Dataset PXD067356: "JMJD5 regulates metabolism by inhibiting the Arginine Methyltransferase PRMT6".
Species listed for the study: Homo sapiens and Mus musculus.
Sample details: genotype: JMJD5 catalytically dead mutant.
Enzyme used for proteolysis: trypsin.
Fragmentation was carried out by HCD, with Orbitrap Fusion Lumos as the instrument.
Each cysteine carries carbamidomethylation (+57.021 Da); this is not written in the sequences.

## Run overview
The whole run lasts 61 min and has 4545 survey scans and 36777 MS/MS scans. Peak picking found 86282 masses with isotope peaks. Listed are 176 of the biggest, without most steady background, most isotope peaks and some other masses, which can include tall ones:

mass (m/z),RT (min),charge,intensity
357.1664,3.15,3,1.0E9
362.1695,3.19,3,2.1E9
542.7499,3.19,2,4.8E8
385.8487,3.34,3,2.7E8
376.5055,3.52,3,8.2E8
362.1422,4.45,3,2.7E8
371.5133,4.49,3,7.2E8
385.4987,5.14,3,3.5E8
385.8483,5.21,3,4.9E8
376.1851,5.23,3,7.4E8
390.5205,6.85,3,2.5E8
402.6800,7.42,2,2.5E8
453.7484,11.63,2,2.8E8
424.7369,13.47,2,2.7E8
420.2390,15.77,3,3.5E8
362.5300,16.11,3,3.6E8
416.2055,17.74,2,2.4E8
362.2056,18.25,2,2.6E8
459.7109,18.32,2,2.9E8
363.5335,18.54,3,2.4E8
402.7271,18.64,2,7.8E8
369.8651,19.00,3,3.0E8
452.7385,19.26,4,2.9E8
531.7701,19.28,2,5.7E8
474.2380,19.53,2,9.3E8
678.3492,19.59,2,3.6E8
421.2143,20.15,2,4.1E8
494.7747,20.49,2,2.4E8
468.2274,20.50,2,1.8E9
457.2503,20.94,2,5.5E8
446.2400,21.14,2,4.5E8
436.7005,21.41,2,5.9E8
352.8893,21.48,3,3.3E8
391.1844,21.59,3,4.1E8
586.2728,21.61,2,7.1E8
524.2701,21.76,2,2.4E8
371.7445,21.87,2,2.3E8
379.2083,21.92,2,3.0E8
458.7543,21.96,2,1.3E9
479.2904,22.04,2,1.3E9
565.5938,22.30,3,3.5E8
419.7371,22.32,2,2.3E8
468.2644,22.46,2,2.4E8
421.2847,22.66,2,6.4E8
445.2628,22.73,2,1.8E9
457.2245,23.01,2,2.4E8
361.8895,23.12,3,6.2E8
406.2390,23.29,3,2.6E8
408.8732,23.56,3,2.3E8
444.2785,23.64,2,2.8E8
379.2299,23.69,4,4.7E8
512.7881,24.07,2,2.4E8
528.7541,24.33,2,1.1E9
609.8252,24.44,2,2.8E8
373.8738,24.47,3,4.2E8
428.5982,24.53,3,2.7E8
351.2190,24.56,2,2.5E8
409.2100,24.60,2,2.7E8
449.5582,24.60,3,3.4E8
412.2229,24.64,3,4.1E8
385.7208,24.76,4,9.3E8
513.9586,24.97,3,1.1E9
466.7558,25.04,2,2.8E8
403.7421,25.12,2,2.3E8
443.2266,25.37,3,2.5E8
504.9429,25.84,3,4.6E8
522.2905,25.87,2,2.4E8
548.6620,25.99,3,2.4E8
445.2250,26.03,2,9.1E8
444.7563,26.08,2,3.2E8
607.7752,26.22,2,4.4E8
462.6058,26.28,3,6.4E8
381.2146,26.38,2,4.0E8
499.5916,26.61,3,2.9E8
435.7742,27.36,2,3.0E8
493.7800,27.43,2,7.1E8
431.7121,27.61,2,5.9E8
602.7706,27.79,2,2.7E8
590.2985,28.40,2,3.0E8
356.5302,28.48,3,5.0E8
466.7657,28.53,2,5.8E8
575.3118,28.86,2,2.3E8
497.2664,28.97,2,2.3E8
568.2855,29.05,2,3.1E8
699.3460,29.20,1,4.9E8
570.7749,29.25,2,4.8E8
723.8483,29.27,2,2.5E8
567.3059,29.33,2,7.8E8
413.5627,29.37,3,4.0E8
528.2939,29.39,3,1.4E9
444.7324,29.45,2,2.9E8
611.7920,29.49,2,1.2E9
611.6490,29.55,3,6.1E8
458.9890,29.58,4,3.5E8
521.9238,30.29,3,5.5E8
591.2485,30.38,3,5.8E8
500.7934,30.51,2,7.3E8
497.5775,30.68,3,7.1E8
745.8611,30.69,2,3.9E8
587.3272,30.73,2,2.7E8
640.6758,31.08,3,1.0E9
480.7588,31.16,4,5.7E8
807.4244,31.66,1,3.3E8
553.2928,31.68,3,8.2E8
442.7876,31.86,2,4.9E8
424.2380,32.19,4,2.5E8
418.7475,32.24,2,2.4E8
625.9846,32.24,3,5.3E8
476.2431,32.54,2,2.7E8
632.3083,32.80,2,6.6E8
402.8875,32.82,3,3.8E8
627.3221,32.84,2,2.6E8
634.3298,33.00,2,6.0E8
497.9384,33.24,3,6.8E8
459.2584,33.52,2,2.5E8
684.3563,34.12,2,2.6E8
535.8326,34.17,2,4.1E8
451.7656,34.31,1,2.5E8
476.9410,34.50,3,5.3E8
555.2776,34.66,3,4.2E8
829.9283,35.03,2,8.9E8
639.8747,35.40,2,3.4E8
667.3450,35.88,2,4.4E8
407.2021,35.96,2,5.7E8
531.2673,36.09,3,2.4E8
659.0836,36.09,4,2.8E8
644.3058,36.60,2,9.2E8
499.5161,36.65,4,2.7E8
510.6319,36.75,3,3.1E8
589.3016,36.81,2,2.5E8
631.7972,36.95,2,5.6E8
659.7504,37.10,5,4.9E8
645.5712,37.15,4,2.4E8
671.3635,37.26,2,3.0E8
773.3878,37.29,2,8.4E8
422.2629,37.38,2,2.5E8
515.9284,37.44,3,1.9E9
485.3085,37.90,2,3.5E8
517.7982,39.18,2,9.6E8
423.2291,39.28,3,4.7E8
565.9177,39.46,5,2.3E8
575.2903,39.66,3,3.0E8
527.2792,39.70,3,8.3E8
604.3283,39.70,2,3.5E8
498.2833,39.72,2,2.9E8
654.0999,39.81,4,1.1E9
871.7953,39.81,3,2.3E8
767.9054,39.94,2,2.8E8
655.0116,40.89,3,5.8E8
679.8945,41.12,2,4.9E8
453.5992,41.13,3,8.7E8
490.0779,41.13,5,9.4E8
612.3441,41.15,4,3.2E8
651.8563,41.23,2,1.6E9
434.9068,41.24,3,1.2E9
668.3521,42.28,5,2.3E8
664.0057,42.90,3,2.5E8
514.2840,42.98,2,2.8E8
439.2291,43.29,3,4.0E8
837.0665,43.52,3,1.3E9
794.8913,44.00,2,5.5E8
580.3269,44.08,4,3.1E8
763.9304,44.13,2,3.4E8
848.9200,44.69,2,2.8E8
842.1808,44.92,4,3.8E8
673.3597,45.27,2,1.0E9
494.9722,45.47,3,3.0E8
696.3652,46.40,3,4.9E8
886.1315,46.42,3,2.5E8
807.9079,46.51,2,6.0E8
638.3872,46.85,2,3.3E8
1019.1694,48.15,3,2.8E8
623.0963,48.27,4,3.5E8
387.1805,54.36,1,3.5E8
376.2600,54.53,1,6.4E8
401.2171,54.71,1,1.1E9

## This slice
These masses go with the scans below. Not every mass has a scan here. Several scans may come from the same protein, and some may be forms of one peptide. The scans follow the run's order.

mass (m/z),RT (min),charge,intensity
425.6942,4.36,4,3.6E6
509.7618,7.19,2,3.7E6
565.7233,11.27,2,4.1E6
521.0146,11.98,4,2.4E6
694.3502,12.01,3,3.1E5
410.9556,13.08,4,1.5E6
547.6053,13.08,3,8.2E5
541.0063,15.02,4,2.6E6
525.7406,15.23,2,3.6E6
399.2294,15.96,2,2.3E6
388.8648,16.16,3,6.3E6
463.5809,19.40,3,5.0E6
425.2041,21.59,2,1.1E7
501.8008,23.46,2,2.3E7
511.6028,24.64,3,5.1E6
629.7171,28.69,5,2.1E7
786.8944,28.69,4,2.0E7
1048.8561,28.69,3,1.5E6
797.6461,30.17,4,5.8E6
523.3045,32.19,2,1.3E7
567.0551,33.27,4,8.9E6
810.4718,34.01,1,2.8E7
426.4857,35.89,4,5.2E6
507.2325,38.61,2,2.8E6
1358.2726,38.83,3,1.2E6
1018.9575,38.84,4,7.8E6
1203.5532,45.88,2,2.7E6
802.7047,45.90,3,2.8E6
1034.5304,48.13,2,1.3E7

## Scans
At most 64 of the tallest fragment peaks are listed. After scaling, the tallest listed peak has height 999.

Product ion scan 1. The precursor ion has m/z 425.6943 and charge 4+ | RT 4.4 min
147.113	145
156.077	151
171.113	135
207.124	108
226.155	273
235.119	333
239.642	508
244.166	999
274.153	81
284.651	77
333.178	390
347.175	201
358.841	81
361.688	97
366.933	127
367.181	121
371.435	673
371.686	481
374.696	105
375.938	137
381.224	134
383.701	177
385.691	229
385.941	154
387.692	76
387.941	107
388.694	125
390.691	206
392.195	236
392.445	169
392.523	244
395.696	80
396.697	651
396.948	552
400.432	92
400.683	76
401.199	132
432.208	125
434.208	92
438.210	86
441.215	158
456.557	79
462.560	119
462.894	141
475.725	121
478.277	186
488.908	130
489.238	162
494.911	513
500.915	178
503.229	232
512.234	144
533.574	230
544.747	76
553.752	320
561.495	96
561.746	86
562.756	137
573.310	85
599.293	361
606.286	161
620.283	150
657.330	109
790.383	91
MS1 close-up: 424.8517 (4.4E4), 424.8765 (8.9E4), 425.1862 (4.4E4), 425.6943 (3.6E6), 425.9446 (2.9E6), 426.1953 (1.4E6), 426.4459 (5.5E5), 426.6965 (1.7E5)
Interpreted peaks: 147.113 [y1], 244.166 [y2], 381.224 [y3], 478.277 [y4], 239.642 [y4++], 533.574 [y14+++], 400.432 [y14++++], 657.330 [b6], 441.215 [b8++], 226.155 [y2-H2O], 274.153 [y5-H3PO4++], 388.694 [b7-H2O++], 432.208 [b8-H2O++], 475.725 [b9-H2O++], 562.756 [b11-H3PO4++], 171.113 [a2], 401.199 [prec-H3PO4++++], 400.683 [y14++++ 13C]
Top candidate: TPSRQSHSSSS(ph)PHPK
Reliability: tentative, 60%
Could also be: TPSRQSHS(ph)SSSPHPK, doubtful, 15%; TPSRQSHSS(ph)SSPHPK, doubtful, 10%
Source protein: Serine/arginine repetitive matrix protein 2 (SRRM2, Q9UQ35)

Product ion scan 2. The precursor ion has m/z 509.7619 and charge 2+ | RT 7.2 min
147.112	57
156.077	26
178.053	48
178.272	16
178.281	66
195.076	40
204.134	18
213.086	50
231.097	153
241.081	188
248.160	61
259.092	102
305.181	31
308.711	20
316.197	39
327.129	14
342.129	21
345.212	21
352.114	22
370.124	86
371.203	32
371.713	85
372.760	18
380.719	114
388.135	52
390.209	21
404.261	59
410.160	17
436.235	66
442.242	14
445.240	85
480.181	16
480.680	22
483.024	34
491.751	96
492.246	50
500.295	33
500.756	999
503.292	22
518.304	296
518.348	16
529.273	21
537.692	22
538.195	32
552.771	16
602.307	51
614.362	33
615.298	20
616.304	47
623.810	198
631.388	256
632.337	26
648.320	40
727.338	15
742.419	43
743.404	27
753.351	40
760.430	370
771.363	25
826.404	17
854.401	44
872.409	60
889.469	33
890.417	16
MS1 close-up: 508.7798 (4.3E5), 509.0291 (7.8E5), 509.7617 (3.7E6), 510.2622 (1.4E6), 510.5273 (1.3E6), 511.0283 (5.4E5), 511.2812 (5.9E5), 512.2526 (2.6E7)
Interpreted peaks: 147.112 [y1], 248.160 [y2], 404.261 [y3], 518.304 [y4], 631.388 [y5], 316.197 [y5++], 760.430 [y6], 380.719 [y6++], 889.469 [y7], 445.240 [y7++], 259.092 [b2], 388.135 [b3], 771.363 [b6], 872.409 [b7], 500.295 [y4-H2O], 614.362 [y5-NH3], 742.419 [y6-H2O], 743.404 [y6-NH3], 371.713 [y6-H2O++], 436.235 [y7-H2O++], 241.081 [b2-H2O], 370.124 [b3-H2O], 753.351 [b6-H2O], 854.401 [b7-H2O], 231.097 [a2], 500.756 [prec-H2O++]
Top candidate: EEELNRTK
Reliability: confident, 99%
Source protein: Colorectal mutant cancer protein (MCC, P23508)

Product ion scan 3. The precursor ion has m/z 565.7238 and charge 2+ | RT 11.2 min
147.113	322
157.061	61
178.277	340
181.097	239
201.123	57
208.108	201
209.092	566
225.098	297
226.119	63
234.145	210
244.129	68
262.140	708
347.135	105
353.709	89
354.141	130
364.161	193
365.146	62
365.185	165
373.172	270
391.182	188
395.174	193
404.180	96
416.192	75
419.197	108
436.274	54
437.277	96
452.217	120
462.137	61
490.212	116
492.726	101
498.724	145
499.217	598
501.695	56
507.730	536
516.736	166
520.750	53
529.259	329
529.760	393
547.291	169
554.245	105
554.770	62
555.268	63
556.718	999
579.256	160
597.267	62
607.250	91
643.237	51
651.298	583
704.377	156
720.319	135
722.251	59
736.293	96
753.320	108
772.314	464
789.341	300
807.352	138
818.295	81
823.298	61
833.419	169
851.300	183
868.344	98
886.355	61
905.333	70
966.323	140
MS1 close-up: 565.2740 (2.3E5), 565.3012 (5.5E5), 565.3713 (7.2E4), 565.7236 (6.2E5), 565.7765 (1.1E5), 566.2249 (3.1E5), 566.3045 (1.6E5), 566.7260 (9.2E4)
Interpreted peaks: 147.113 [y1], 262.140 [y2], 391.182 [y3], 554.245 [y4], 651.298 [y5], 818.295 [y6], 905.333 [y7], 501.695 [y8++], 226.119 [b2], 244.129 [y2-H2O], 373.172 [y3-H2O], 720.319 [y6-H3PO4], 807.352 [y7-H3PO4], 404.180 [y7-H3PO4++], 208.108 [b2-H2O], 209.092 [b2-NH3], 462.137 [b4-H2O], 722.251 [b6-H2O], 851.300 [b7-H2O], 886.355 [b8-H3PO4], 966.323 [b8-H2O], 516.736 [prec-H3PO4++], 556.718 [prec-H2O++]
Top candidate: QPSS(ph)PYEDK
Reliability: confident, 98%
Source protein: Serine/arginine repetitive matrix protein 2 (SRRM2, Q9UQ35)

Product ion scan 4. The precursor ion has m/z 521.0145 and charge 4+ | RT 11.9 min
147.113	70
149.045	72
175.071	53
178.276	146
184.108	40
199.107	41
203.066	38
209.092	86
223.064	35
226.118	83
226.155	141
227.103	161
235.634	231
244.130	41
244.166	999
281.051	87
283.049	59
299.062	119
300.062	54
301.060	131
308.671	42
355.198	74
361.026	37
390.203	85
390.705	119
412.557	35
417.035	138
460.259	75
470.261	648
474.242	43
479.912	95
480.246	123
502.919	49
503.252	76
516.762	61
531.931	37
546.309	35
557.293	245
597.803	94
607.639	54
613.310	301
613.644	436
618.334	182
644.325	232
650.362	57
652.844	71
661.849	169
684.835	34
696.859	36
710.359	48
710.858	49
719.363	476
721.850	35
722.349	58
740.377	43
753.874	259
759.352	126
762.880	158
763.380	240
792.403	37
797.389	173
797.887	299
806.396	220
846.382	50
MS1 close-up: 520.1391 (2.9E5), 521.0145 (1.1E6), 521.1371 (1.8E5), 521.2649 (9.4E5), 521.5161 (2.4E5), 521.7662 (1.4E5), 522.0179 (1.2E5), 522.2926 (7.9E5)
Interpreted peaks: 147.113 [y1], 244.166 [y2], 470.261 [y4], 235.634 [y4++], 557.293 [y5], 644.325 [y6], 759.352 [y7], 846.382 [y8], 721.850 [y14++], 244.130 [b2], 546.309 [b10++], 618.334 [b12++], 412.557 [b12+++], 661.849 [b13++], 719.363 [b14++], 479.912 [b14+++], 762.880 [b15++], 806.396 [b16++], 226.155 [y2-H2O], 355.198 [y3-H2O], 226.118 [b2-H2O], 227.103 [b2-NH3], 652.844 [b13-H2O++], 710.359 [b14-H2O++], 753.874 [b15-H2O++], 797.389 [b16-H2O++], 797.887 [b16-NH3++], 516.762 [prec-NH3++++], 175.071 [internal SS], 203.066 [internal SD], 480.246 [b14+++ 13C], 710.858 [b14-H2O++ 13C], 722.349 [y14++ 13C], 763.380 [b15++ 13C]
Top candidate: DKPRAAPRAQSGSDSSPEPK
Reliability: confident, 99%
Source protein: Serine/arginine repetitive matrix protein 2 (SRRM2, Q9UQ35)

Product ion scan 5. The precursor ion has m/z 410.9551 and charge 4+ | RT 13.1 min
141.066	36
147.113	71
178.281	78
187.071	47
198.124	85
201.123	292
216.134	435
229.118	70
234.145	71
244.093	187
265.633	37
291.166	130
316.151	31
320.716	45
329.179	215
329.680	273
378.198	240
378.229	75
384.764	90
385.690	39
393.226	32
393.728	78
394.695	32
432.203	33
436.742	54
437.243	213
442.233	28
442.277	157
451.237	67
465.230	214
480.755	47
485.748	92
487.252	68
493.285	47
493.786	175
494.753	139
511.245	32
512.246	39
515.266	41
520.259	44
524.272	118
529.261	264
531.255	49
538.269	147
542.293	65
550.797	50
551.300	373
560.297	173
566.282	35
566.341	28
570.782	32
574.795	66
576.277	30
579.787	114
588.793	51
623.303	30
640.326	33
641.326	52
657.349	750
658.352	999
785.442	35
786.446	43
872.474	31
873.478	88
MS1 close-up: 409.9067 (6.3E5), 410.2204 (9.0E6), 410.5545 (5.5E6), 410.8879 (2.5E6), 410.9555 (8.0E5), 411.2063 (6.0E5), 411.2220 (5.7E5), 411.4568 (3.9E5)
Interpreted peaks: 147.113 [y1], 234.145 [y2], 291.166 [y3], 378.198 [y4], 465.230 [y5], 566.282 [y6], 394.695 [b6++], 451.237 [b7++], 494.753 [b8++], 538.269 [b9++], 588.793 [b10++], 216.134 [y2-H2O], 385.690 [b6-H2O++], 442.233 [b7-H2O++], 485.748 [b8-H2O++], 529.261 [b9-H2O++], 579.787 [b10-H2O++], 623.303 [b11-H2O++]
Top candidate: EQRMRSLSSTSSGSK
Reliability: confident, 99%
Source protein: Colorectal mutant cancer protein (MCC, P23508)
Likely also present: GADLSKPPCRK, charge 3, m/z 410.22; its peaks: 244.093 [b3], 560.297 [y4], 657.349 [y5], 785.442 [y6], 872.474 [y7]

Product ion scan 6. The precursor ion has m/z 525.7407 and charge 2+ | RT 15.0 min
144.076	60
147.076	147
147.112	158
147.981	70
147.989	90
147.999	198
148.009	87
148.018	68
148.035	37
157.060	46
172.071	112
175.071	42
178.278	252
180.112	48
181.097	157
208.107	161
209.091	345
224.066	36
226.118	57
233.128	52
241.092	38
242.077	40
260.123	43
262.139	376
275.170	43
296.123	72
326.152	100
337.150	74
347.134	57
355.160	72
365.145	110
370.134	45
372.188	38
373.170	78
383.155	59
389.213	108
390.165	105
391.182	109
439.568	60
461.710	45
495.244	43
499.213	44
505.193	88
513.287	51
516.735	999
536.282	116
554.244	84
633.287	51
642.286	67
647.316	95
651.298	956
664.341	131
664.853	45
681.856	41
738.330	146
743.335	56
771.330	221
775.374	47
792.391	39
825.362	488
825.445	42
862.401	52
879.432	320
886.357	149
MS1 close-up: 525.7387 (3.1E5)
Against scan 3, this peptide measures about 79.97 Da lighter. Recurring here: scan 3's b2, y1, y2, y3, y4 and y5. Moved by the same mass, divided by the ion's charge: that scan's y6 to 738.330, y7 to 825.362, y8++ to 461.710.
Interpreted peaks: 147.112 [y1], 262.139 [y2], 391.182 [y3], 554.244 [y4], 651.298 [y5], 326.152 [y5++], 738.330 [y6], 825.362 [y7], 461.710 [y8++], 226.118 [b2], 373.170 [y3-H2O], 633.287 [y5-H2O], 208.107 [b2-H2O], 209.091 [b2-NH3], 296.123 [b3-NH3], 383.155 [b4-NH3], 642.286 [b6-H2O], 771.330 [b7-H2O], 886.357 [b8-H2O], 516.735 [prec-H2O++], 147.076 [internal SS-CO], 157.060 [internal SS-H2O], 175.071 [internal SS], 390.165 [internal PYE], 505.193 [internal PYED]
Top candidate: QPSSPYEDK
Reliability: confident, 99%
Source protein: Serine/arginine repetitive matrix protein 2 (SRRM2, Q9UQ35)

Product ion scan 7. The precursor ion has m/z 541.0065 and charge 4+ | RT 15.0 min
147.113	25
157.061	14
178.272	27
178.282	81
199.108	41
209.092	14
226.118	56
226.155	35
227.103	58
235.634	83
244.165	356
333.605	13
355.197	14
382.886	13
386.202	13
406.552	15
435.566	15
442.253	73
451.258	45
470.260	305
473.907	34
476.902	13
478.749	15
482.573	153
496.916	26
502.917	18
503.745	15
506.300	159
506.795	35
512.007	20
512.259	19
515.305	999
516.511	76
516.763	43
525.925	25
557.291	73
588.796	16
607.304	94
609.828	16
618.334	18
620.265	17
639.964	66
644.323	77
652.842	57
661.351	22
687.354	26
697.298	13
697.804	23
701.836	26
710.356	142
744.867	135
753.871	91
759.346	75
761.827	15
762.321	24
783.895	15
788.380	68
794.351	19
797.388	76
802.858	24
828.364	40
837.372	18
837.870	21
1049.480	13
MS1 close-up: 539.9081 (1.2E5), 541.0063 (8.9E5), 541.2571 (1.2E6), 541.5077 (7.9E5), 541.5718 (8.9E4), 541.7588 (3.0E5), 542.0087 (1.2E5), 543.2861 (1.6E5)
Compared with scan 4, the neutral mass is about 79.97 Da heavier. Recurring here: that scan's b12++, y1, y2, y4, y4++, y5, y6 and y7. Shifted by that mass, divided by the ion's charge: scan 4's b13++ to 701.836, b15++ to 802.858, y14++ to 761.827.
Interpreted peaks: 147.113 [y1], 244.165 [y2], 470.260 [y4], 235.634 [y4++], 557.291 [y5], 644.323 [y6], 759.346 [y7], 761.827 [y14++], 618.334 [b12++], 701.836 [b13++], 802.858 [b15++], 226.155 [y2-H2O], 355.197 [y3-H2O], 828.364 [y8-H3PO4], 226.118 [b2-H2O], 227.103 [b2-NH3], 652.842 [b13-H3PO4++], 710.356 [b14-H3PO4++], 753.871 [b15-H3PO4++], 794.351 [b15-NH3++], 797.388 [b16-H3PO4++], 837.372 [b16-H2O++], 837.870 [b16-NH3++], 516.511 [prec-H3PO4++++], 516.763 [prec-H3PO4++++ 13C]
Top candidate: DKPRAAPRAQSGS(ph)DSSPEPK
Reliability: tentative, 55%
Could also be: DKPRAAPRAQS(ph)GSDSSPEPK, doubtful, 30%
Source protein: Serine/arginine repetitive matrix protein 2 (SRRM2, Q9UQ35)

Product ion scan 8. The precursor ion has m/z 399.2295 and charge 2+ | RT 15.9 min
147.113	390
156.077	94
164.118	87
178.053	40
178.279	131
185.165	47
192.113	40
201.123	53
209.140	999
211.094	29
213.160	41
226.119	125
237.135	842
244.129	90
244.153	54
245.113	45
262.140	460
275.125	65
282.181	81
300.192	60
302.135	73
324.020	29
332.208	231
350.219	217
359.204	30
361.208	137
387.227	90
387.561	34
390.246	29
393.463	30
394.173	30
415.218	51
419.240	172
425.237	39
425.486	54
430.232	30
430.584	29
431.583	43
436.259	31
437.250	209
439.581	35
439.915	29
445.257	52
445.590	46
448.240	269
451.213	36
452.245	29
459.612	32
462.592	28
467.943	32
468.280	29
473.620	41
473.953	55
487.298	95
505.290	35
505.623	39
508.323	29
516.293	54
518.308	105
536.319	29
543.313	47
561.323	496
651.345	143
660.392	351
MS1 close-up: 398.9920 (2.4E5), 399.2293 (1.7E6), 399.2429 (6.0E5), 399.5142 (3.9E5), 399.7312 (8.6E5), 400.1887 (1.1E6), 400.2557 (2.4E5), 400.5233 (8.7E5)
Interpreted peaks: 147.113 [y1], 262.140 [y2], 361.208 [y3], 448.240 [y4], 561.323 [y5], 660.392 [y6], 237.135 [b2], 350.219 [b3], 437.250 [b4], 536.319 [b5], 651.345 [b6], 244.129 [y2-H2O], 245.113 [y2-NH3], 430.232 [y4-H2O], 543.313 [y5-H2O], 332.208 [b3-H2O], 419.240 [b4-H2O], 518.308 [b5-H2O], 209.140 [a2], 508.323 [a5], 185.165 [internal VI-CO], 201.123 [internal IS], 213.160 [internal VI], 282.181 [internal VIS-H2O], 300.192 [internal VIS], 302.135 [internal SVD], 415.218 [internal ISVD]
Top candidate: HVISVDK
Reliability: confident, 99%
Source protein: snRNA-activating protein complex subunit 1 (SNAPC1, Q16533)

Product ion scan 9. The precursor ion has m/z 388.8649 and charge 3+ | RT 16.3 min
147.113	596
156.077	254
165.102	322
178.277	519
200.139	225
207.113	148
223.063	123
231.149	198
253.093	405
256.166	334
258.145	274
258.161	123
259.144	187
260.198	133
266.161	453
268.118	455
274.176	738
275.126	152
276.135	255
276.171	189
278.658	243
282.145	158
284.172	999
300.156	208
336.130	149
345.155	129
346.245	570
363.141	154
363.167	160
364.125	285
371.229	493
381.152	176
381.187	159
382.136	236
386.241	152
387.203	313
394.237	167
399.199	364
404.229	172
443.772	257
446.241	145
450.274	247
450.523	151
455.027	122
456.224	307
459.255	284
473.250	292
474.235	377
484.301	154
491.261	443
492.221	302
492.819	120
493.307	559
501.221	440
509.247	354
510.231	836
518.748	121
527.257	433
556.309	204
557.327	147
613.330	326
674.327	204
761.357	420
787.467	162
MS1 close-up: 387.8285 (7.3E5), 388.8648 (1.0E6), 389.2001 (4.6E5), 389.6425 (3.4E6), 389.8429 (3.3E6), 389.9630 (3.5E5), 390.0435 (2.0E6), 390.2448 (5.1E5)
Interpreted peaks: 147.113 [y1], 284.172 [y2], 399.199 [y3], 527.257 [y4], 674.327 [y5], 761.357 [y6], 381.187 [y6++], 518.748 [y8++], 276.171 [b2], 404.229 [b3], 491.261 [b4], 266.161 [y2-H2O], 509.247 [y4-H2O], 510.231 [y4-NH3], 258.161 [b2-H2O], 259.144 [b2-NH3], 387.203 [b3-NH3], 473.250 [b4-H2O], 474.235 [b4-NH3], 345.155 [internal FQS-H2O], 363.167 [internal FQS], 381.152 [internal QDH]
Top candidate: KFQSFQDHK
Reliability: confident, 99%
Source protein: Protein FRG1 (FRG1, Q14331)

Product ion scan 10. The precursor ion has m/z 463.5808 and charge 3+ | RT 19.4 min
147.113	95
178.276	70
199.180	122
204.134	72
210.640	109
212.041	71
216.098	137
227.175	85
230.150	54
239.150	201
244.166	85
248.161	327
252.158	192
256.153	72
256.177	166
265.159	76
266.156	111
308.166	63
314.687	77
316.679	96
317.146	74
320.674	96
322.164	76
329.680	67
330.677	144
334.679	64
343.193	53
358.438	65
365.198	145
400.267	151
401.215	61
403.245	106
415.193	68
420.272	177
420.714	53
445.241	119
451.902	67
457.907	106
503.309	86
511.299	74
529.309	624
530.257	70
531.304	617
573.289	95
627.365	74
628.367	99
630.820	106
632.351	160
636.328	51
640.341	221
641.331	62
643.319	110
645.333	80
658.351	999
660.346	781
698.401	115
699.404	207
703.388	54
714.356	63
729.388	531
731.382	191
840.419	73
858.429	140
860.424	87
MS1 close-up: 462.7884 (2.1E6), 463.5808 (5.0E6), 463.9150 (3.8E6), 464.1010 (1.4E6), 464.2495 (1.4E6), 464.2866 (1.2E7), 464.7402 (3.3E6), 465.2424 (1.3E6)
Interpreted peaks: 147.113 [y1], 244.166 [y2], 400.267 [y3], 529.309 [y4], 265.159 [y4++], 658.351 [y5], 329.680 [y5++], 729.388 [y6], 365.198 [y6++], 858.429 [y7], 645.333 [y10++], 256.177 [b2], 403.245 [b3], 531.304 [b4], 266.156 [b4++], 660.346 [b5], 330.677 [b5++], 731.382 [b6], 860.424 [b7], 573.289 [b9++], 511.299 [y4-H2O], 256.153 [y4-H2O++], 640.341 [y5-H2O], 641.331 [y5-NH3], 320.674 [y5-H2O++], 840.419 [y7-H2O], 420.714 [y7-H2O++], 636.328 [y10-H2O++], 239.150 [b2-NH3], 643.319 [b5-NH3], 322.164 [b5-NH3++], 714.356 [b6-NH3], 503.309 [a4], 632.351 [a5], 703.388 [a6], 457.907 [prec-NH3+++], 415.193 [internal EER]
Top candidate: VRFQEAEERPK
Reliability: confident, 99%
Source protein: Heat shock protein 105 kDa (HSPH1, Q92598)

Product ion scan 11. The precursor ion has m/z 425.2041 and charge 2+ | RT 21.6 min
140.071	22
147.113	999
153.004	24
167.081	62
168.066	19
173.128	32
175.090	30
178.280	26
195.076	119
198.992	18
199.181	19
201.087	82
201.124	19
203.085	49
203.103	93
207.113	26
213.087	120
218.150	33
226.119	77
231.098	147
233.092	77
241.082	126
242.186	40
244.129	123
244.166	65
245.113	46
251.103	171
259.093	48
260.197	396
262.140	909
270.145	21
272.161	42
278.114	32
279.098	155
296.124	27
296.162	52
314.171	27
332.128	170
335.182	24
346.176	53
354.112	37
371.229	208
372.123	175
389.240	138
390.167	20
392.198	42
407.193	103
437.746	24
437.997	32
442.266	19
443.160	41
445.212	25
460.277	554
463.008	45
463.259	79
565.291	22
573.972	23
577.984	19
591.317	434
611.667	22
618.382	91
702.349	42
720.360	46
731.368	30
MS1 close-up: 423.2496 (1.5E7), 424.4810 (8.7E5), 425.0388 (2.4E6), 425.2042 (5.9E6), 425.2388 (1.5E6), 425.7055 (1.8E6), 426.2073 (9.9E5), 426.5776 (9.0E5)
Interpreted peaks: 147.113 [y1], 260.197 [y2], 389.240 [y3], 460.277 [y4], 591.317 [y5], 296.162 [y5++], 720.360 [y6], 259.093 [b2], 242.186 [y2-H2O], 371.229 [y3-H2O], 442.266 [y4-H2O], 702.349 [y6-H2O], 241.082 [b2-H2O], 372.123 [b3-H2O], 443.160 [b4-H2O], 231.098 [a2], 175.090 [internal MA-CO], 201.087 [internal AE], 203.085 [internal MA], 314.171 [internal AEL], 332.128 [internal EMA], 445.212 [internal MAEL]
Top candidate: EEMAELK
Reliability: confident, 99%
Source protein: Colorectal mutant cancer protein (MCC, P23508) (or a close relative)

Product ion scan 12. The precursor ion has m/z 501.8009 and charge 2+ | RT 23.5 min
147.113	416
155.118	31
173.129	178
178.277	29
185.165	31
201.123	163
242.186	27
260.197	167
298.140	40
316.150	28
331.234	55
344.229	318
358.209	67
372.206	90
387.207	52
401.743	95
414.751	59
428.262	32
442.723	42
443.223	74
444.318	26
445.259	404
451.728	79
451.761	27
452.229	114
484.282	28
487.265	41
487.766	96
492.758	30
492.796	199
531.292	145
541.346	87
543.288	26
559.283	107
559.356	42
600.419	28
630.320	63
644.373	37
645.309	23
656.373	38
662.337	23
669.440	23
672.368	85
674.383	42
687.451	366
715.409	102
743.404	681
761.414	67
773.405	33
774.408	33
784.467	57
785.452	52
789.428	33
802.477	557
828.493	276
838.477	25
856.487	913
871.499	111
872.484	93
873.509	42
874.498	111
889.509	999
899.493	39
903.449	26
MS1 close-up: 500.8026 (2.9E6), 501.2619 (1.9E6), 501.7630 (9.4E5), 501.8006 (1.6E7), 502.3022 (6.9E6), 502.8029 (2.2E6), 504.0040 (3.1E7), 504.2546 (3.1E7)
Interpreted peaks: 147.113 [y1], 260.197 [y2], 331.234 [y3], 444.318 [y4], 600.419 [y5], 687.451 [y6], 344.229 [y6++], 802.477 [y7], 401.743 [y7++], 889.509 [y8], 445.259 [y8++], 201.123 [b2], 316.150 [b3], 559.283 [b5], 672.368 [b6], 743.404 [b7], 372.206 [b7++], 856.487 [b8], 242.186 [y2-H2O], 669.440 [y6-H2O], 784.467 [y7-H2O], 785.452 [y7-NH3], 871.499 [y8-H2O], 872.484 [y8-NH3], 298.140 [b3-H2O], 838.477 [b8-H2O], 173.129 [a2], 531.292 [a5], 644.373 [a6], 715.409 [a7], 828.493 [a8], 492.796 [prec-H2O++], 428.262 [internal SRIA]
Top candidate: LSDSRIALK
Reliability: confident, 99%
Source protein: Protein FRG1 (FRG1, Q14331)

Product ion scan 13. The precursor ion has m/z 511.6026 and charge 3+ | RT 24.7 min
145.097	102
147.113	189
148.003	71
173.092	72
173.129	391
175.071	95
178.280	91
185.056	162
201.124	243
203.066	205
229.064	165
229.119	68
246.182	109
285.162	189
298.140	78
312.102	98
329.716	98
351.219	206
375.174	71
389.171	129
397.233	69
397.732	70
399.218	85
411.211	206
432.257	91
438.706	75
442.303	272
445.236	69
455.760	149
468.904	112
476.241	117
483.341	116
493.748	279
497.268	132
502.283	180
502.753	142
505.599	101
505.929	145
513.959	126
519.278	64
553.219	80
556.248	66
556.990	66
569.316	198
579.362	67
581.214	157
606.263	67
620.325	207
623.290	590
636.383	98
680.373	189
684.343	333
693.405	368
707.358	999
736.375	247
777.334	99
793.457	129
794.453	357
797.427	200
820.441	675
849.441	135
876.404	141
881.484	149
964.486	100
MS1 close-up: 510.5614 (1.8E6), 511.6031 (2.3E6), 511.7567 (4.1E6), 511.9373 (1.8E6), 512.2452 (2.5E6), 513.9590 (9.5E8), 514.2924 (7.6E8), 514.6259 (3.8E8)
Interpreted peaks: 147.113 [y1], 432.257 [y3], 569.316 [y4], 285.162 [y4++], 684.343 [y5], 797.427 [y6], 399.218 [y6++], 455.760 [y7++], 445.236 [y11+++], 411.211 [b3], 623.290 [b5], 736.375 [b6], 964.486 [b8], 606.263 [b5-NH3], 505.599 [prec-H2O+++], 505.929 [prec-NH3+++]
Top candidate: (carb)-RPNPDILDHERK
Reliability: leaning, 80%
Source protein: Serine/arginine repetitive matrix protein 2 (SRRM2, Q9UQ35), if the peptide is right

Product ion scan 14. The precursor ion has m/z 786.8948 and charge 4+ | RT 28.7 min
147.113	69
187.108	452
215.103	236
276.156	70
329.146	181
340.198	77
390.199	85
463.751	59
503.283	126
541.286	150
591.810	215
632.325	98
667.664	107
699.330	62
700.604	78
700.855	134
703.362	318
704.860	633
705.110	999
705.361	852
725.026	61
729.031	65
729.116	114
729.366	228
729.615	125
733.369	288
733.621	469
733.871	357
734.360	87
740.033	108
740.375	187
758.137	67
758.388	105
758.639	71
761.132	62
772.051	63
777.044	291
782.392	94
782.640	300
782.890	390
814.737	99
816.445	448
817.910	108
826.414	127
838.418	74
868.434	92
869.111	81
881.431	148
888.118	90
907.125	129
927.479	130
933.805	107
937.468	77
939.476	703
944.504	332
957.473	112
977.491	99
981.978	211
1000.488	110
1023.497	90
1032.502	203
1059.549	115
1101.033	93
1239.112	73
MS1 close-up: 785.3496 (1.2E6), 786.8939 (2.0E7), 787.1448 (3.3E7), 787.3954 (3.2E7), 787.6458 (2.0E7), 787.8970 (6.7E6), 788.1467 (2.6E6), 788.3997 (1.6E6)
Interpreted peaks: 147.113 [y1], 276.156 [y2], 390.199 [y3], 503.283 [y4], 632.325 [y5], 703.362 [y6], 816.445 [y7], 944.504 [y8], 541.286 [y9++], 591.810 [y10++], 1059.549 [y19++], 1239.112 [y22++], 826.414 [y22+++], 869.111 [y23+++], 888.118 [y24+++], 907.125 [y25+++], 939.476 [y26+++], 704.860 [y26++++], 977.491 [y27+++], 733.369 [y27++++], 758.137 [y28++++], 215.103 [b2], 329.146 [b3], 981.978 [b19++], 1032.502 [b20++], 1101.033 [b21++], 734.360 [b21+++], 777.044 [b22+++], 814.737 [b23+++], 838.418 [b24+++], 881.431 [b25+++], 927.479 [y8-NH3], 463.751 [y8-H2O++], 1023.497 [b20-H2O++], 187.108 [a2], 782.392 [prec-H2O++++], 782.640 [prec-NH3++++], 340.198 [internal PGGK], 705.110 [y26++++ 13C], 705.361 [y26++++ 13C2], 733.621 [y27++++ 13C], 733.871 [y27++++ 13C2], 758.388 [y28++++ 13C], 758.639 [y28++++ 13C2], 782.890 [prec-NH3++++ 13C]
Top candidate: DVNPGGKEETPGQRPAVTETHQLAELNEK
Reliability: confident, 99%
Source protein: Serine/arginine repetitive matrix protein 2 (SRRM2, Q9UQ35)

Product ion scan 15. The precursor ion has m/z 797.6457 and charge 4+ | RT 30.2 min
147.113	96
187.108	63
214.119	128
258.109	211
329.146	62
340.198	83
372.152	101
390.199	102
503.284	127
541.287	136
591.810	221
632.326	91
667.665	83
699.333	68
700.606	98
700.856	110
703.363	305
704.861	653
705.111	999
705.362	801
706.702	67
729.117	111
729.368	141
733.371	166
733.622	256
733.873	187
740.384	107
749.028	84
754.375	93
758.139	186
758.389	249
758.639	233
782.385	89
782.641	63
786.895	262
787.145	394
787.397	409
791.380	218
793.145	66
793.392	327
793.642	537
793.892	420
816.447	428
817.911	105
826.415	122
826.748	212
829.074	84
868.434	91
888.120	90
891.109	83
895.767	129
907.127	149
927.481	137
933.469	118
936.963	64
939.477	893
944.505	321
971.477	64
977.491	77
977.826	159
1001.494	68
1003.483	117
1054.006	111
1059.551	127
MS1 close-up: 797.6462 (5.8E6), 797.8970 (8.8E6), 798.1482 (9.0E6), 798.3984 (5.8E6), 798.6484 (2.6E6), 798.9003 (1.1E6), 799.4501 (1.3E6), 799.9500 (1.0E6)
Relative to scan 14, this peptide measures about 43.00 Da heavier. The peaks in common include scan 14's y22+++, y24+++, y25+++, y26+++, y26++++, y27+++, y27++++ and y28++++. Moved by the same mass, divided by the ion's charge: that scan's b2 to 258.109, b3 to 372.152, b19++ to 1003.483, b20++ to 1054.006, b22+++ to 791.380.
Interpreted peaks: 147.113 [y1], 390.199 [y3], 503.284 [y4], 632.326 [y5], 703.363 [y6], 816.447 [y7], 944.505 [y8], 541.287 [y9++], 591.810 [y10++], 1059.551 [y19++], 706.702 [y19+++], 740.384 [y20+++], 826.415 [y22+++], 888.120 [y24+++], 907.127 [y25+++], 939.477 [y26+++], 704.861 [y26++++], 977.491 [y27+++], 733.371 [y27++++], 758.139 [y28++++], 258.109 [b2], 372.152 [b3], 1003.483 [b19++], 1054.006 [b20++], 791.380 [b22+++], 829.074 [b23+++], 895.767 [b25+++], 933.469 [b26+++], 971.477 [b27+++], 927.481 [y8-NH3], 793.145 [prec-H2O++++], 793.392 [prec-NH3++++], 340.198 [internal PGGK], 705.111 [y26++++ 13C], 705.362 [y26++++ 13C2], 733.622 [y27++++ 13C], 733.873 [y27++++ 13C2], 758.389 [y28++++ 13C], 758.639 [y28++++ 13C2], 793.642 [prec-NH3++++ 13C], 793.892 [prec-NH3++++ 13C2], 826.748 [y22+++ 13C], 977.826 [y27+++ 13C]
Top candidate: (carb)-DVNPGGKEETPGQRPAVTETHQLAELNEK
Reliability: fairly confident, 85%
Source protein: Serine/arginine repetitive matrix protein 2 (SRRM2, Q9UQ35)

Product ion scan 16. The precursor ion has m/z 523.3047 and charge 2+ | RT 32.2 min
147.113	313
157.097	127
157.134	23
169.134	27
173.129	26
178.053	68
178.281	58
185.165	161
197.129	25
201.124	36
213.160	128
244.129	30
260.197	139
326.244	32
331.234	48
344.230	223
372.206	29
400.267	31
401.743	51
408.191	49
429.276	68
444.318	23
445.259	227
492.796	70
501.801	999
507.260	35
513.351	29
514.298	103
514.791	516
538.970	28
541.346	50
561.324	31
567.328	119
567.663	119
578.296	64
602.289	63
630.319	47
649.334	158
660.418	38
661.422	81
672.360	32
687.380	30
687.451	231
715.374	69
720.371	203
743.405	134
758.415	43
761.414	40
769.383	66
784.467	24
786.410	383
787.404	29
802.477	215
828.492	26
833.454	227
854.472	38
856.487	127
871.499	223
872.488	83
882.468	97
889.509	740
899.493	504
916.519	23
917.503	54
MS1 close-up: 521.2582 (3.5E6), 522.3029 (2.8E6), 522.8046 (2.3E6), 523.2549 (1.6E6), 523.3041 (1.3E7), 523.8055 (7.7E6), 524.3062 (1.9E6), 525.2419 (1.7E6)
Against scan 12, the neutral mass is about 43.01 Da heavier. The peaks in common include that scan's y3, y4, y6, y6++, y7, y7++, y8 and y8++. Shifted by that mass: that scan's b2 to 244.129, b5 to 602.289, b6 to 715.374, b7 to 786.410, b8 to 899.493.
Interpreted peaks: 147.113 [y1], 260.197 [y2], 331.234 [y3], 444.318 [y4], 687.451 [y6], 344.230 [y6++], 802.477 [y7], 401.743 [y7++], 889.509 [y8], 445.259 [y8++], 157.097 [b1], 244.129 [b2], 602.289 [b5], 715.374 [b6], 786.410 [b7], 899.493 [b8], 784.467 [y7-H2O], 871.499 [y8-H2O], 872.488 [y8-NH3], 769.383 [b7-NH3], 882.468 [b8-NH3], 687.380 [a6], 758.415 [a7], 514.298 [prec-H2O++], 514.791 [prec-NH3++]
Top candidate: (carb)-LSDSRIALK
Reliability: fairly confident, 85%
Source protein: Protein FRG1 (FRG1, Q14331)

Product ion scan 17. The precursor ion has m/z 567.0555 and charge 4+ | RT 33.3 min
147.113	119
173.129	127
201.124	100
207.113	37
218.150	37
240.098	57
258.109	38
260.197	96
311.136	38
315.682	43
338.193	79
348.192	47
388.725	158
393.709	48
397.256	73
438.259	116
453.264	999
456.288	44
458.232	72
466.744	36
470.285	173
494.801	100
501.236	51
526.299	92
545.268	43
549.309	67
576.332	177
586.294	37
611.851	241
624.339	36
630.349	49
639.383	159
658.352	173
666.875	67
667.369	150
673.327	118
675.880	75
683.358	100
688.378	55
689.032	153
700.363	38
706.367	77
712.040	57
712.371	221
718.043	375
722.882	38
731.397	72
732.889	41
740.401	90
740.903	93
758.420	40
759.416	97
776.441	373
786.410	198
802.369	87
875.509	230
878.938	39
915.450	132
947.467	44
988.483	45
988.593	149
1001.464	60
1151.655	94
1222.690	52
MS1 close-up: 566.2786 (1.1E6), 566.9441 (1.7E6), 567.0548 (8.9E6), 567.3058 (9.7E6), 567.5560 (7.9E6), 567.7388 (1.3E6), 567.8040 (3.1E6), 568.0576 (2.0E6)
Interpreted peaks: 147.113 [y1], 260.197 [y2], 397.256 [y3], 526.299 [y4], 639.383 [y5], 776.441 [y6], 388.725 [y6++], 875.509 [y7], 438.259 [y7++], 988.593 [y8], 494.801 [y8++], 1151.655 [y9], 576.332 [y9++], 1222.690 [y10], 611.851 [y10++], 675.880 [y11++], 740.401 [y12++], 689.032 [y17+++], 718.043 [y18+++], 201.124 [b2], 658.352 [b6], 786.410 [b7], 393.709 [b7++], 915.450 [b8], 458.232 [b8++], 759.416 [y6-NH3], 666.875 [y11-H2O++], 667.369 [y11-NH3++], 731.397 [y12-H2O++], 173.129 [a2], 758.420 [a7], 240.098 [internal QE-H2O], 258.109 [internal QE], 348.192 [internal AYL], 740.903 [y12++ 13C]
Top candidate: LSTREAQEQAYLVHIEHLK
Reliability: confident, 99%
Source protein: Colorectal mutant cancer protein (MCC, P23508)

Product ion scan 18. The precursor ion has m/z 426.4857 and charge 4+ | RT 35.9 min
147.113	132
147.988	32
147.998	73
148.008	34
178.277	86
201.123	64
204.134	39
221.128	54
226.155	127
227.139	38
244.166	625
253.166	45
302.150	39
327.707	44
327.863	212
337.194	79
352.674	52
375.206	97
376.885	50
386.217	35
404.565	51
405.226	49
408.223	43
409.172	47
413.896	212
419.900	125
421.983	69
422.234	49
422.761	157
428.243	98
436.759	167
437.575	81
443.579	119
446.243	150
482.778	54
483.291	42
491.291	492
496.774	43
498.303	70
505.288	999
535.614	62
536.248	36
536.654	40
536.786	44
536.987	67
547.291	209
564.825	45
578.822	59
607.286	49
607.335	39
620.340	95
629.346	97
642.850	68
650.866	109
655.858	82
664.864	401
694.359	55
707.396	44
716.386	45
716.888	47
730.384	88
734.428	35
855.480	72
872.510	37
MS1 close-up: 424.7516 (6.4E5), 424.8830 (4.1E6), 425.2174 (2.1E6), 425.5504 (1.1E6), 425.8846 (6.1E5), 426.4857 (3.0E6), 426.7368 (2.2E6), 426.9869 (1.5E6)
Interpreted peaks: 147.113 [y1], 244.166 [y2], 375.206 [y3], 446.243 [y4], 547.291 [y5], 694.359 [y6], 498.303 [b4], 327.707 [b5++], 872.510 [b7], 436.759 [b7++], 505.288 [b8++], 337.194 [b8+++], 578.822 [b9++], 386.217 [b9+++], 629.346 [b10++], 419.900 [b10+++], 664.864 [b11++], 443.579 [b11+++], 730.384 [b12++], 226.155 [y2-H2O], 227.139 [y2-NH3], 253.166 [b2-NH3], 855.480 [b7-NH3], 428.243 [b7-NH3++], 496.774 [b8-NH3++], 620.340 [b10-H2O++], 655.858 [b11-H2O++], 421.983 [prec-H2O++++], 422.234 [prec-NH3++++]
Top candidate: LRLDRAFHFTAMPK
Reliability: confident, 99%
Source protein: snRNA-activating protein complex subunit 1 (SNAPC1, Q16533)

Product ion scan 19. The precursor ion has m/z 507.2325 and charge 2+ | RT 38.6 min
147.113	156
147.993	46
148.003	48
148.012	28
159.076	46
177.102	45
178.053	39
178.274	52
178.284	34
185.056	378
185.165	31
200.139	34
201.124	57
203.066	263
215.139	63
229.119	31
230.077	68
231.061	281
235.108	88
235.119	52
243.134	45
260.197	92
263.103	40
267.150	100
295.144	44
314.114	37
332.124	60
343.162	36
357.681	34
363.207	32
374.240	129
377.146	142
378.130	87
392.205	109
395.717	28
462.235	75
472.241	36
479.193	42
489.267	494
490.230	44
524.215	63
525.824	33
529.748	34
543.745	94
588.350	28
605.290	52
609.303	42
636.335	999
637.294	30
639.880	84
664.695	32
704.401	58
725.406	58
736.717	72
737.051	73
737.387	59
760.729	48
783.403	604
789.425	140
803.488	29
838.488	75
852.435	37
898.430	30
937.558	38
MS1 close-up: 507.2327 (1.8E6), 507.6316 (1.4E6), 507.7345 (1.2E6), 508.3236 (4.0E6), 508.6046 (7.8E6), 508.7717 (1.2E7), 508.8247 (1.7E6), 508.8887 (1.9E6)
Interpreted peaks: 147.113 [y1], 260.197 [y2], 374.240 [y3], 489.267 [y4], 636.335 [y5], 783.403 [y6], 392.205 [y6++], 898.430 [y7], 231.061 [b2], 378.130 [b3], 472.241 [y4-NH3], 203.066 [a2], 230.077 [internal DN], 235.108 [internal DF-CO], 263.103 [internal DF], 267.150 [internal FF-CO], 295.144 [internal FF], 343.162 [internal DNI], 377.146 [internal FDN], 490.230 [internal FDNI], 524.215 [internal FFDN]
Top candidate: DDFFDNIK
Reliability: confident, 99%
Source protein: snRNA-activating protein complex subunit 1 (SNAPC1, Q16533)

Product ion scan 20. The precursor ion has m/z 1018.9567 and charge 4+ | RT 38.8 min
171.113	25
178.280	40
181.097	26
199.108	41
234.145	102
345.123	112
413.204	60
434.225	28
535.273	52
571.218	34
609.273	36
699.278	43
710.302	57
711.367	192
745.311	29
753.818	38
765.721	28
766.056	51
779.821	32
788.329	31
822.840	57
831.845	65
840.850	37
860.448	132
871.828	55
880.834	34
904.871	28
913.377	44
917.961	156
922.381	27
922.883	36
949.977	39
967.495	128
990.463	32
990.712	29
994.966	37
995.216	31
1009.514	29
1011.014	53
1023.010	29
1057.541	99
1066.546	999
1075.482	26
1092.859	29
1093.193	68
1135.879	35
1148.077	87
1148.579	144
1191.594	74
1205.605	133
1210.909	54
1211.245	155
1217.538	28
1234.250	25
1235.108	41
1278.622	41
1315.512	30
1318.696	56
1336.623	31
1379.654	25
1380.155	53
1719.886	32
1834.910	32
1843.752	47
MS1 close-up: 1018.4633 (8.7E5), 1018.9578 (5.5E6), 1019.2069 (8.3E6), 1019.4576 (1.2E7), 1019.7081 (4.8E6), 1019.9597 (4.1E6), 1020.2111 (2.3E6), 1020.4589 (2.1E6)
Interpreted peaks: 234.145 [y2], 434.225 [y4], 535.273 [y5], 1205.605 [y11], 1318.696 [y12], 1719.886 [y16], 860.448 [y16++], 1834.910 [y17], 917.961 [y17++], 967.495 [y18++], 1066.546 [y20++], 711.367 [y20+++], 1148.077 [y21++], 765.721 [y21+++], 1191.594 [y22++], 1235.108 [y23++], 1278.622 [y24++], 1379.654 [y26++], 1092.859 [y30+++], 1210.909 [y33+++], 1315.512 [b11], 1009.514 [y19-NH3++], 1057.541 [y20-H2O++], 345.123 [b4-H3PO4], 571.218 [b6-H3PO4], 699.278 [b7-H3PO4], 1217.538 [b11-H3PO4], 609.273 [b11-H3PO4++], 710.302 [b13-H3PO4++], 753.818 [b14-H3PO4++], 840.850 [b16-H3PO4++], 880.834 [b16-H2O++], 1843.752 [b17-H3PO4], 922.381 [b17-H3PO4++], 171.113 [internal LG], 181.097 [internal PT-H2O], 199.108 [internal PT], 413.204 [internal PTVD], 766.056 [y21+++ 13C], 922.883 [b17-H3PO4++ 13C], 1093.193 [y30+++ 13C], 1148.579 [y21++ 13C], 1211.245 [y33+++ 13C], 1380.155 [y26++ 13C]
Top candidate: SGMS(ph)PEQSRFQSDSSSYPTVDSNSLLGQSRLETAESK
Reliability: fairly confident, 85%
Could also be: S(ph)GMSPEQSRFQSDSSSYPTVDSNSLLGQSRLETAESK, doubtful, 5%
Source protein: Serine/arginine repetitive matrix protein 2 (SRRM2, Q9UQ35)

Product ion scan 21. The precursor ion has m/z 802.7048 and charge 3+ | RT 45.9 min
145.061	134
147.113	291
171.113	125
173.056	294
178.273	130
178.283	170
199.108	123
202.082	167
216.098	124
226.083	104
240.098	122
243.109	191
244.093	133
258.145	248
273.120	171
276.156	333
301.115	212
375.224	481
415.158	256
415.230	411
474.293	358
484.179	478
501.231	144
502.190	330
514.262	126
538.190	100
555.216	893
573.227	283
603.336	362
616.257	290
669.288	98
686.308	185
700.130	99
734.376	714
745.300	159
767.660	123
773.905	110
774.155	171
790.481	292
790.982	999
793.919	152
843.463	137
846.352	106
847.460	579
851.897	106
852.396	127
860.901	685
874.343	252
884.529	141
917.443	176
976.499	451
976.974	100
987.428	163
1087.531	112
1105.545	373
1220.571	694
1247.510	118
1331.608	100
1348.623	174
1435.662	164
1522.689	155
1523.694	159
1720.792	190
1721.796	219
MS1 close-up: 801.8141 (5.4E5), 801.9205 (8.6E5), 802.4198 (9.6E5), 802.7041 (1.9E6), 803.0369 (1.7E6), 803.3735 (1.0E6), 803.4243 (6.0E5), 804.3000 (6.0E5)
Interpreted peaks: 147.113 [y1], 276.156 [y2], 375.224 [y3], 474.293 [y4], 603.336 [y5], 734.376 [y6], 847.460 [y7], 976.499 [y8], 1105.545 [y9], 1220.571 [y10], 1348.623 [y11], 1435.662 [y12], 1522.689 [y13], 1720.792 [y15], 860.901 [y15++], 917.443 [y16++], 173.056 [b1], 301.115 [b2], 415.158 [b3], 502.190 [b4], 573.227 [b5], 686.308 [b6], 258.145 [y2-H2O], 415.230 [y7-H2O++], 1087.531 [y9-H2O], 1331.608 [y11-NH3], 851.897 [y15-H2O++], 484.179 [b4-H2O], 555.216 [b5-H2O], 669.288 [b6-NH3], 145.061 [a1], 273.120 [a2], 171.113 [internal PT-CO], 199.108 [internal PT], 202.082 [internal NS], 216.098 [internal SQ], 243.109 [internal QN], 244.093 [internal QD], 501.231 [internal PTSSQ], 616.257 [internal PTSSQD], 852.396 [y15-H2O++ 13C], 1523.694 [y13 13C], 1721.796 [y15 13C]
Top candidate: (carb)-EQNSALPTSSQDEELMEVVEK
Reliability: fairly confident, 85%
Source protein: Serine/arginine repetitive matrix protein 2 (SRRM2, Q9UQ35)

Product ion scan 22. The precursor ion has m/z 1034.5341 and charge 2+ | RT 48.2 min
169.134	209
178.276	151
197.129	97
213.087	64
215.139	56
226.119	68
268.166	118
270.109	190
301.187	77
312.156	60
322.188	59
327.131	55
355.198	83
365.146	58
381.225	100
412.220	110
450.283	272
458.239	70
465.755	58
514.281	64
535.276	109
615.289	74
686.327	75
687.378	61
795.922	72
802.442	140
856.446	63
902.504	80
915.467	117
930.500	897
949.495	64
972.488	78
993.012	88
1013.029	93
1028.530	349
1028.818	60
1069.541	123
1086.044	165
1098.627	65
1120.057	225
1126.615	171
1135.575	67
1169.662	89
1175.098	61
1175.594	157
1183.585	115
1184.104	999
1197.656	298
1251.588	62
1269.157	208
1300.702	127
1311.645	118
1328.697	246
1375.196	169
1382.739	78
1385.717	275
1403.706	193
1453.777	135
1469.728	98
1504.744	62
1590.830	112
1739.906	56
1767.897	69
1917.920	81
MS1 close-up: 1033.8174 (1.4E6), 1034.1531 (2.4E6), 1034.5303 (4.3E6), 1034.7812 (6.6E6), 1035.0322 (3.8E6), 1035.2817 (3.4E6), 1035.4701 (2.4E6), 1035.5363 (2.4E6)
Interpreted peaks: 381.225 [y3], 1382.739 [y13], 1453.777 [y14], 1590.830 [y15], 795.922 [y15++], 365.146 [b3], 615.289 [b5], 686.327 [b6]
Top candidate: (carb)-GTYIHALDNGLFTLGAPHK
Reliability: doubtful, 25%
Source protein: Protein FRG1 (FRG1, Q14331), if the peptide is right

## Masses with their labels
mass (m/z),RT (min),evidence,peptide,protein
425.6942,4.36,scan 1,TPSRQSHSSSS(ph)PHPK (site uncertain),SRRM2
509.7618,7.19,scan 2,EEELNRTK,MCC
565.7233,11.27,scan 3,QPSS(ph)PYEDK,SRRM2
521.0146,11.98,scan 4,DKPRAAPRAQSGSDSSPEPK,SRRM2
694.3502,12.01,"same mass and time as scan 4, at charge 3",DKPRAAPRAQSGSDSSPEPK,SRRM2
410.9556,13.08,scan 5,EQRMRSLSSTSSGSK,MCC
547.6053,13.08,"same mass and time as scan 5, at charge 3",EQRMRSLSSTSSGSK,MCC
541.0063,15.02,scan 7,DKPRAAPRAQSGS(ph)DSSPEPK (site uncertain),SRRM2
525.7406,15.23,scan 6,QPSSPYEDK,SRRM2
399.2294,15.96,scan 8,HVISVDK,SNAPC1
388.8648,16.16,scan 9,KFQSFQDHK,FRG1
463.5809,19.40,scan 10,VRFQEAEERPK,HSPH1
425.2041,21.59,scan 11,EEMAELK,MCC (or a close relative)
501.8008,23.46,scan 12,LSDSRIALK,FRG1
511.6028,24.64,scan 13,(carb)-RPNPDILDHERK (uncertain),"SRRM2, if the peptide is right"
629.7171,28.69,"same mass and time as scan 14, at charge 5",DVNPGGKEETPGQRPAVTETHQLAELNEK,SRRM2
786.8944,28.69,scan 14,DVNPGGKEETPGQRPAVTETHQLAELNEK,SRRM2
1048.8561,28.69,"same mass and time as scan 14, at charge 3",DVNPGGKEETPGQRPAVTETHQLAELNEK,SRRM2
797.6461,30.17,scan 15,(carb)-DVNPGGKEETPGQRPAVTETHQLAELNEK,SRRM2
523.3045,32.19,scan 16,(carb)-LSDSRIALK,FRG1
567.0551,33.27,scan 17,LSTREAQEQAYLVHIEHLK,MCC
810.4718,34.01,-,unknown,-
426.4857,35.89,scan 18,LRLDRAFHFTAMPK,SNAPC1
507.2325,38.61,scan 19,DDFFDNIK,SNAPC1
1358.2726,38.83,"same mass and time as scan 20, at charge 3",SGMS(ph)PEQSRFQSDSSSYPTVDSNSLLGQSRLETAESK (site uncertain),SRRM2
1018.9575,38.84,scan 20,SGMS(ph)PEQSRFQSDSSSYPTVDSNSLLGQSRLETAESK (site uncertain),SRRM2
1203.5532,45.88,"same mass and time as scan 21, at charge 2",(carb)-EQNSALPTSSQDEELMEVVEK,SRRM2
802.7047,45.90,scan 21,(carb)-EQNSALPTSSQDEELMEVVEK,SRRM2
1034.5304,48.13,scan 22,(carb)-GTYIHALDNGLFTLGAPHK (only a guess),"FRG1, if the peptide is right"

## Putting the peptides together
- Scans 1, 3, 4, 6, 7, 14, 15, 20 and 21: 6 peptides of Serine/arginine repetitive matrix protein 2 (SRRM2, Q9UQ35). These scans cover residues 102-130, 330-338, 829-843, 1129-1165, 1224-1244 and 1606-1625 of its 2752 residues. Scan 13 may belong here too.
- Scans 2, 5, 11 and 17: 4 peptides of Colorectal mutant cancer protein (MCC, P23508). These scans cover residues 253-260, 627-633, 650-668 and 676-690 of its 829 residues. 1 of the peptides could also come from a close relative.
- Scans 8, 18 and 19: 3 peptides of snRNA-activating protein complex subunit 1 (SNAPC1, Q16533). These scans cover residues 129-142, 192-198 and 210-217 of its 368 residues.
- Scans 9, 12 and 16: 2 peptides of Protein FRG1 (FRG1, Q14331). These scans cover residues 102-110 and 212-220 of its 258 residues. Scan 22 may belong here too.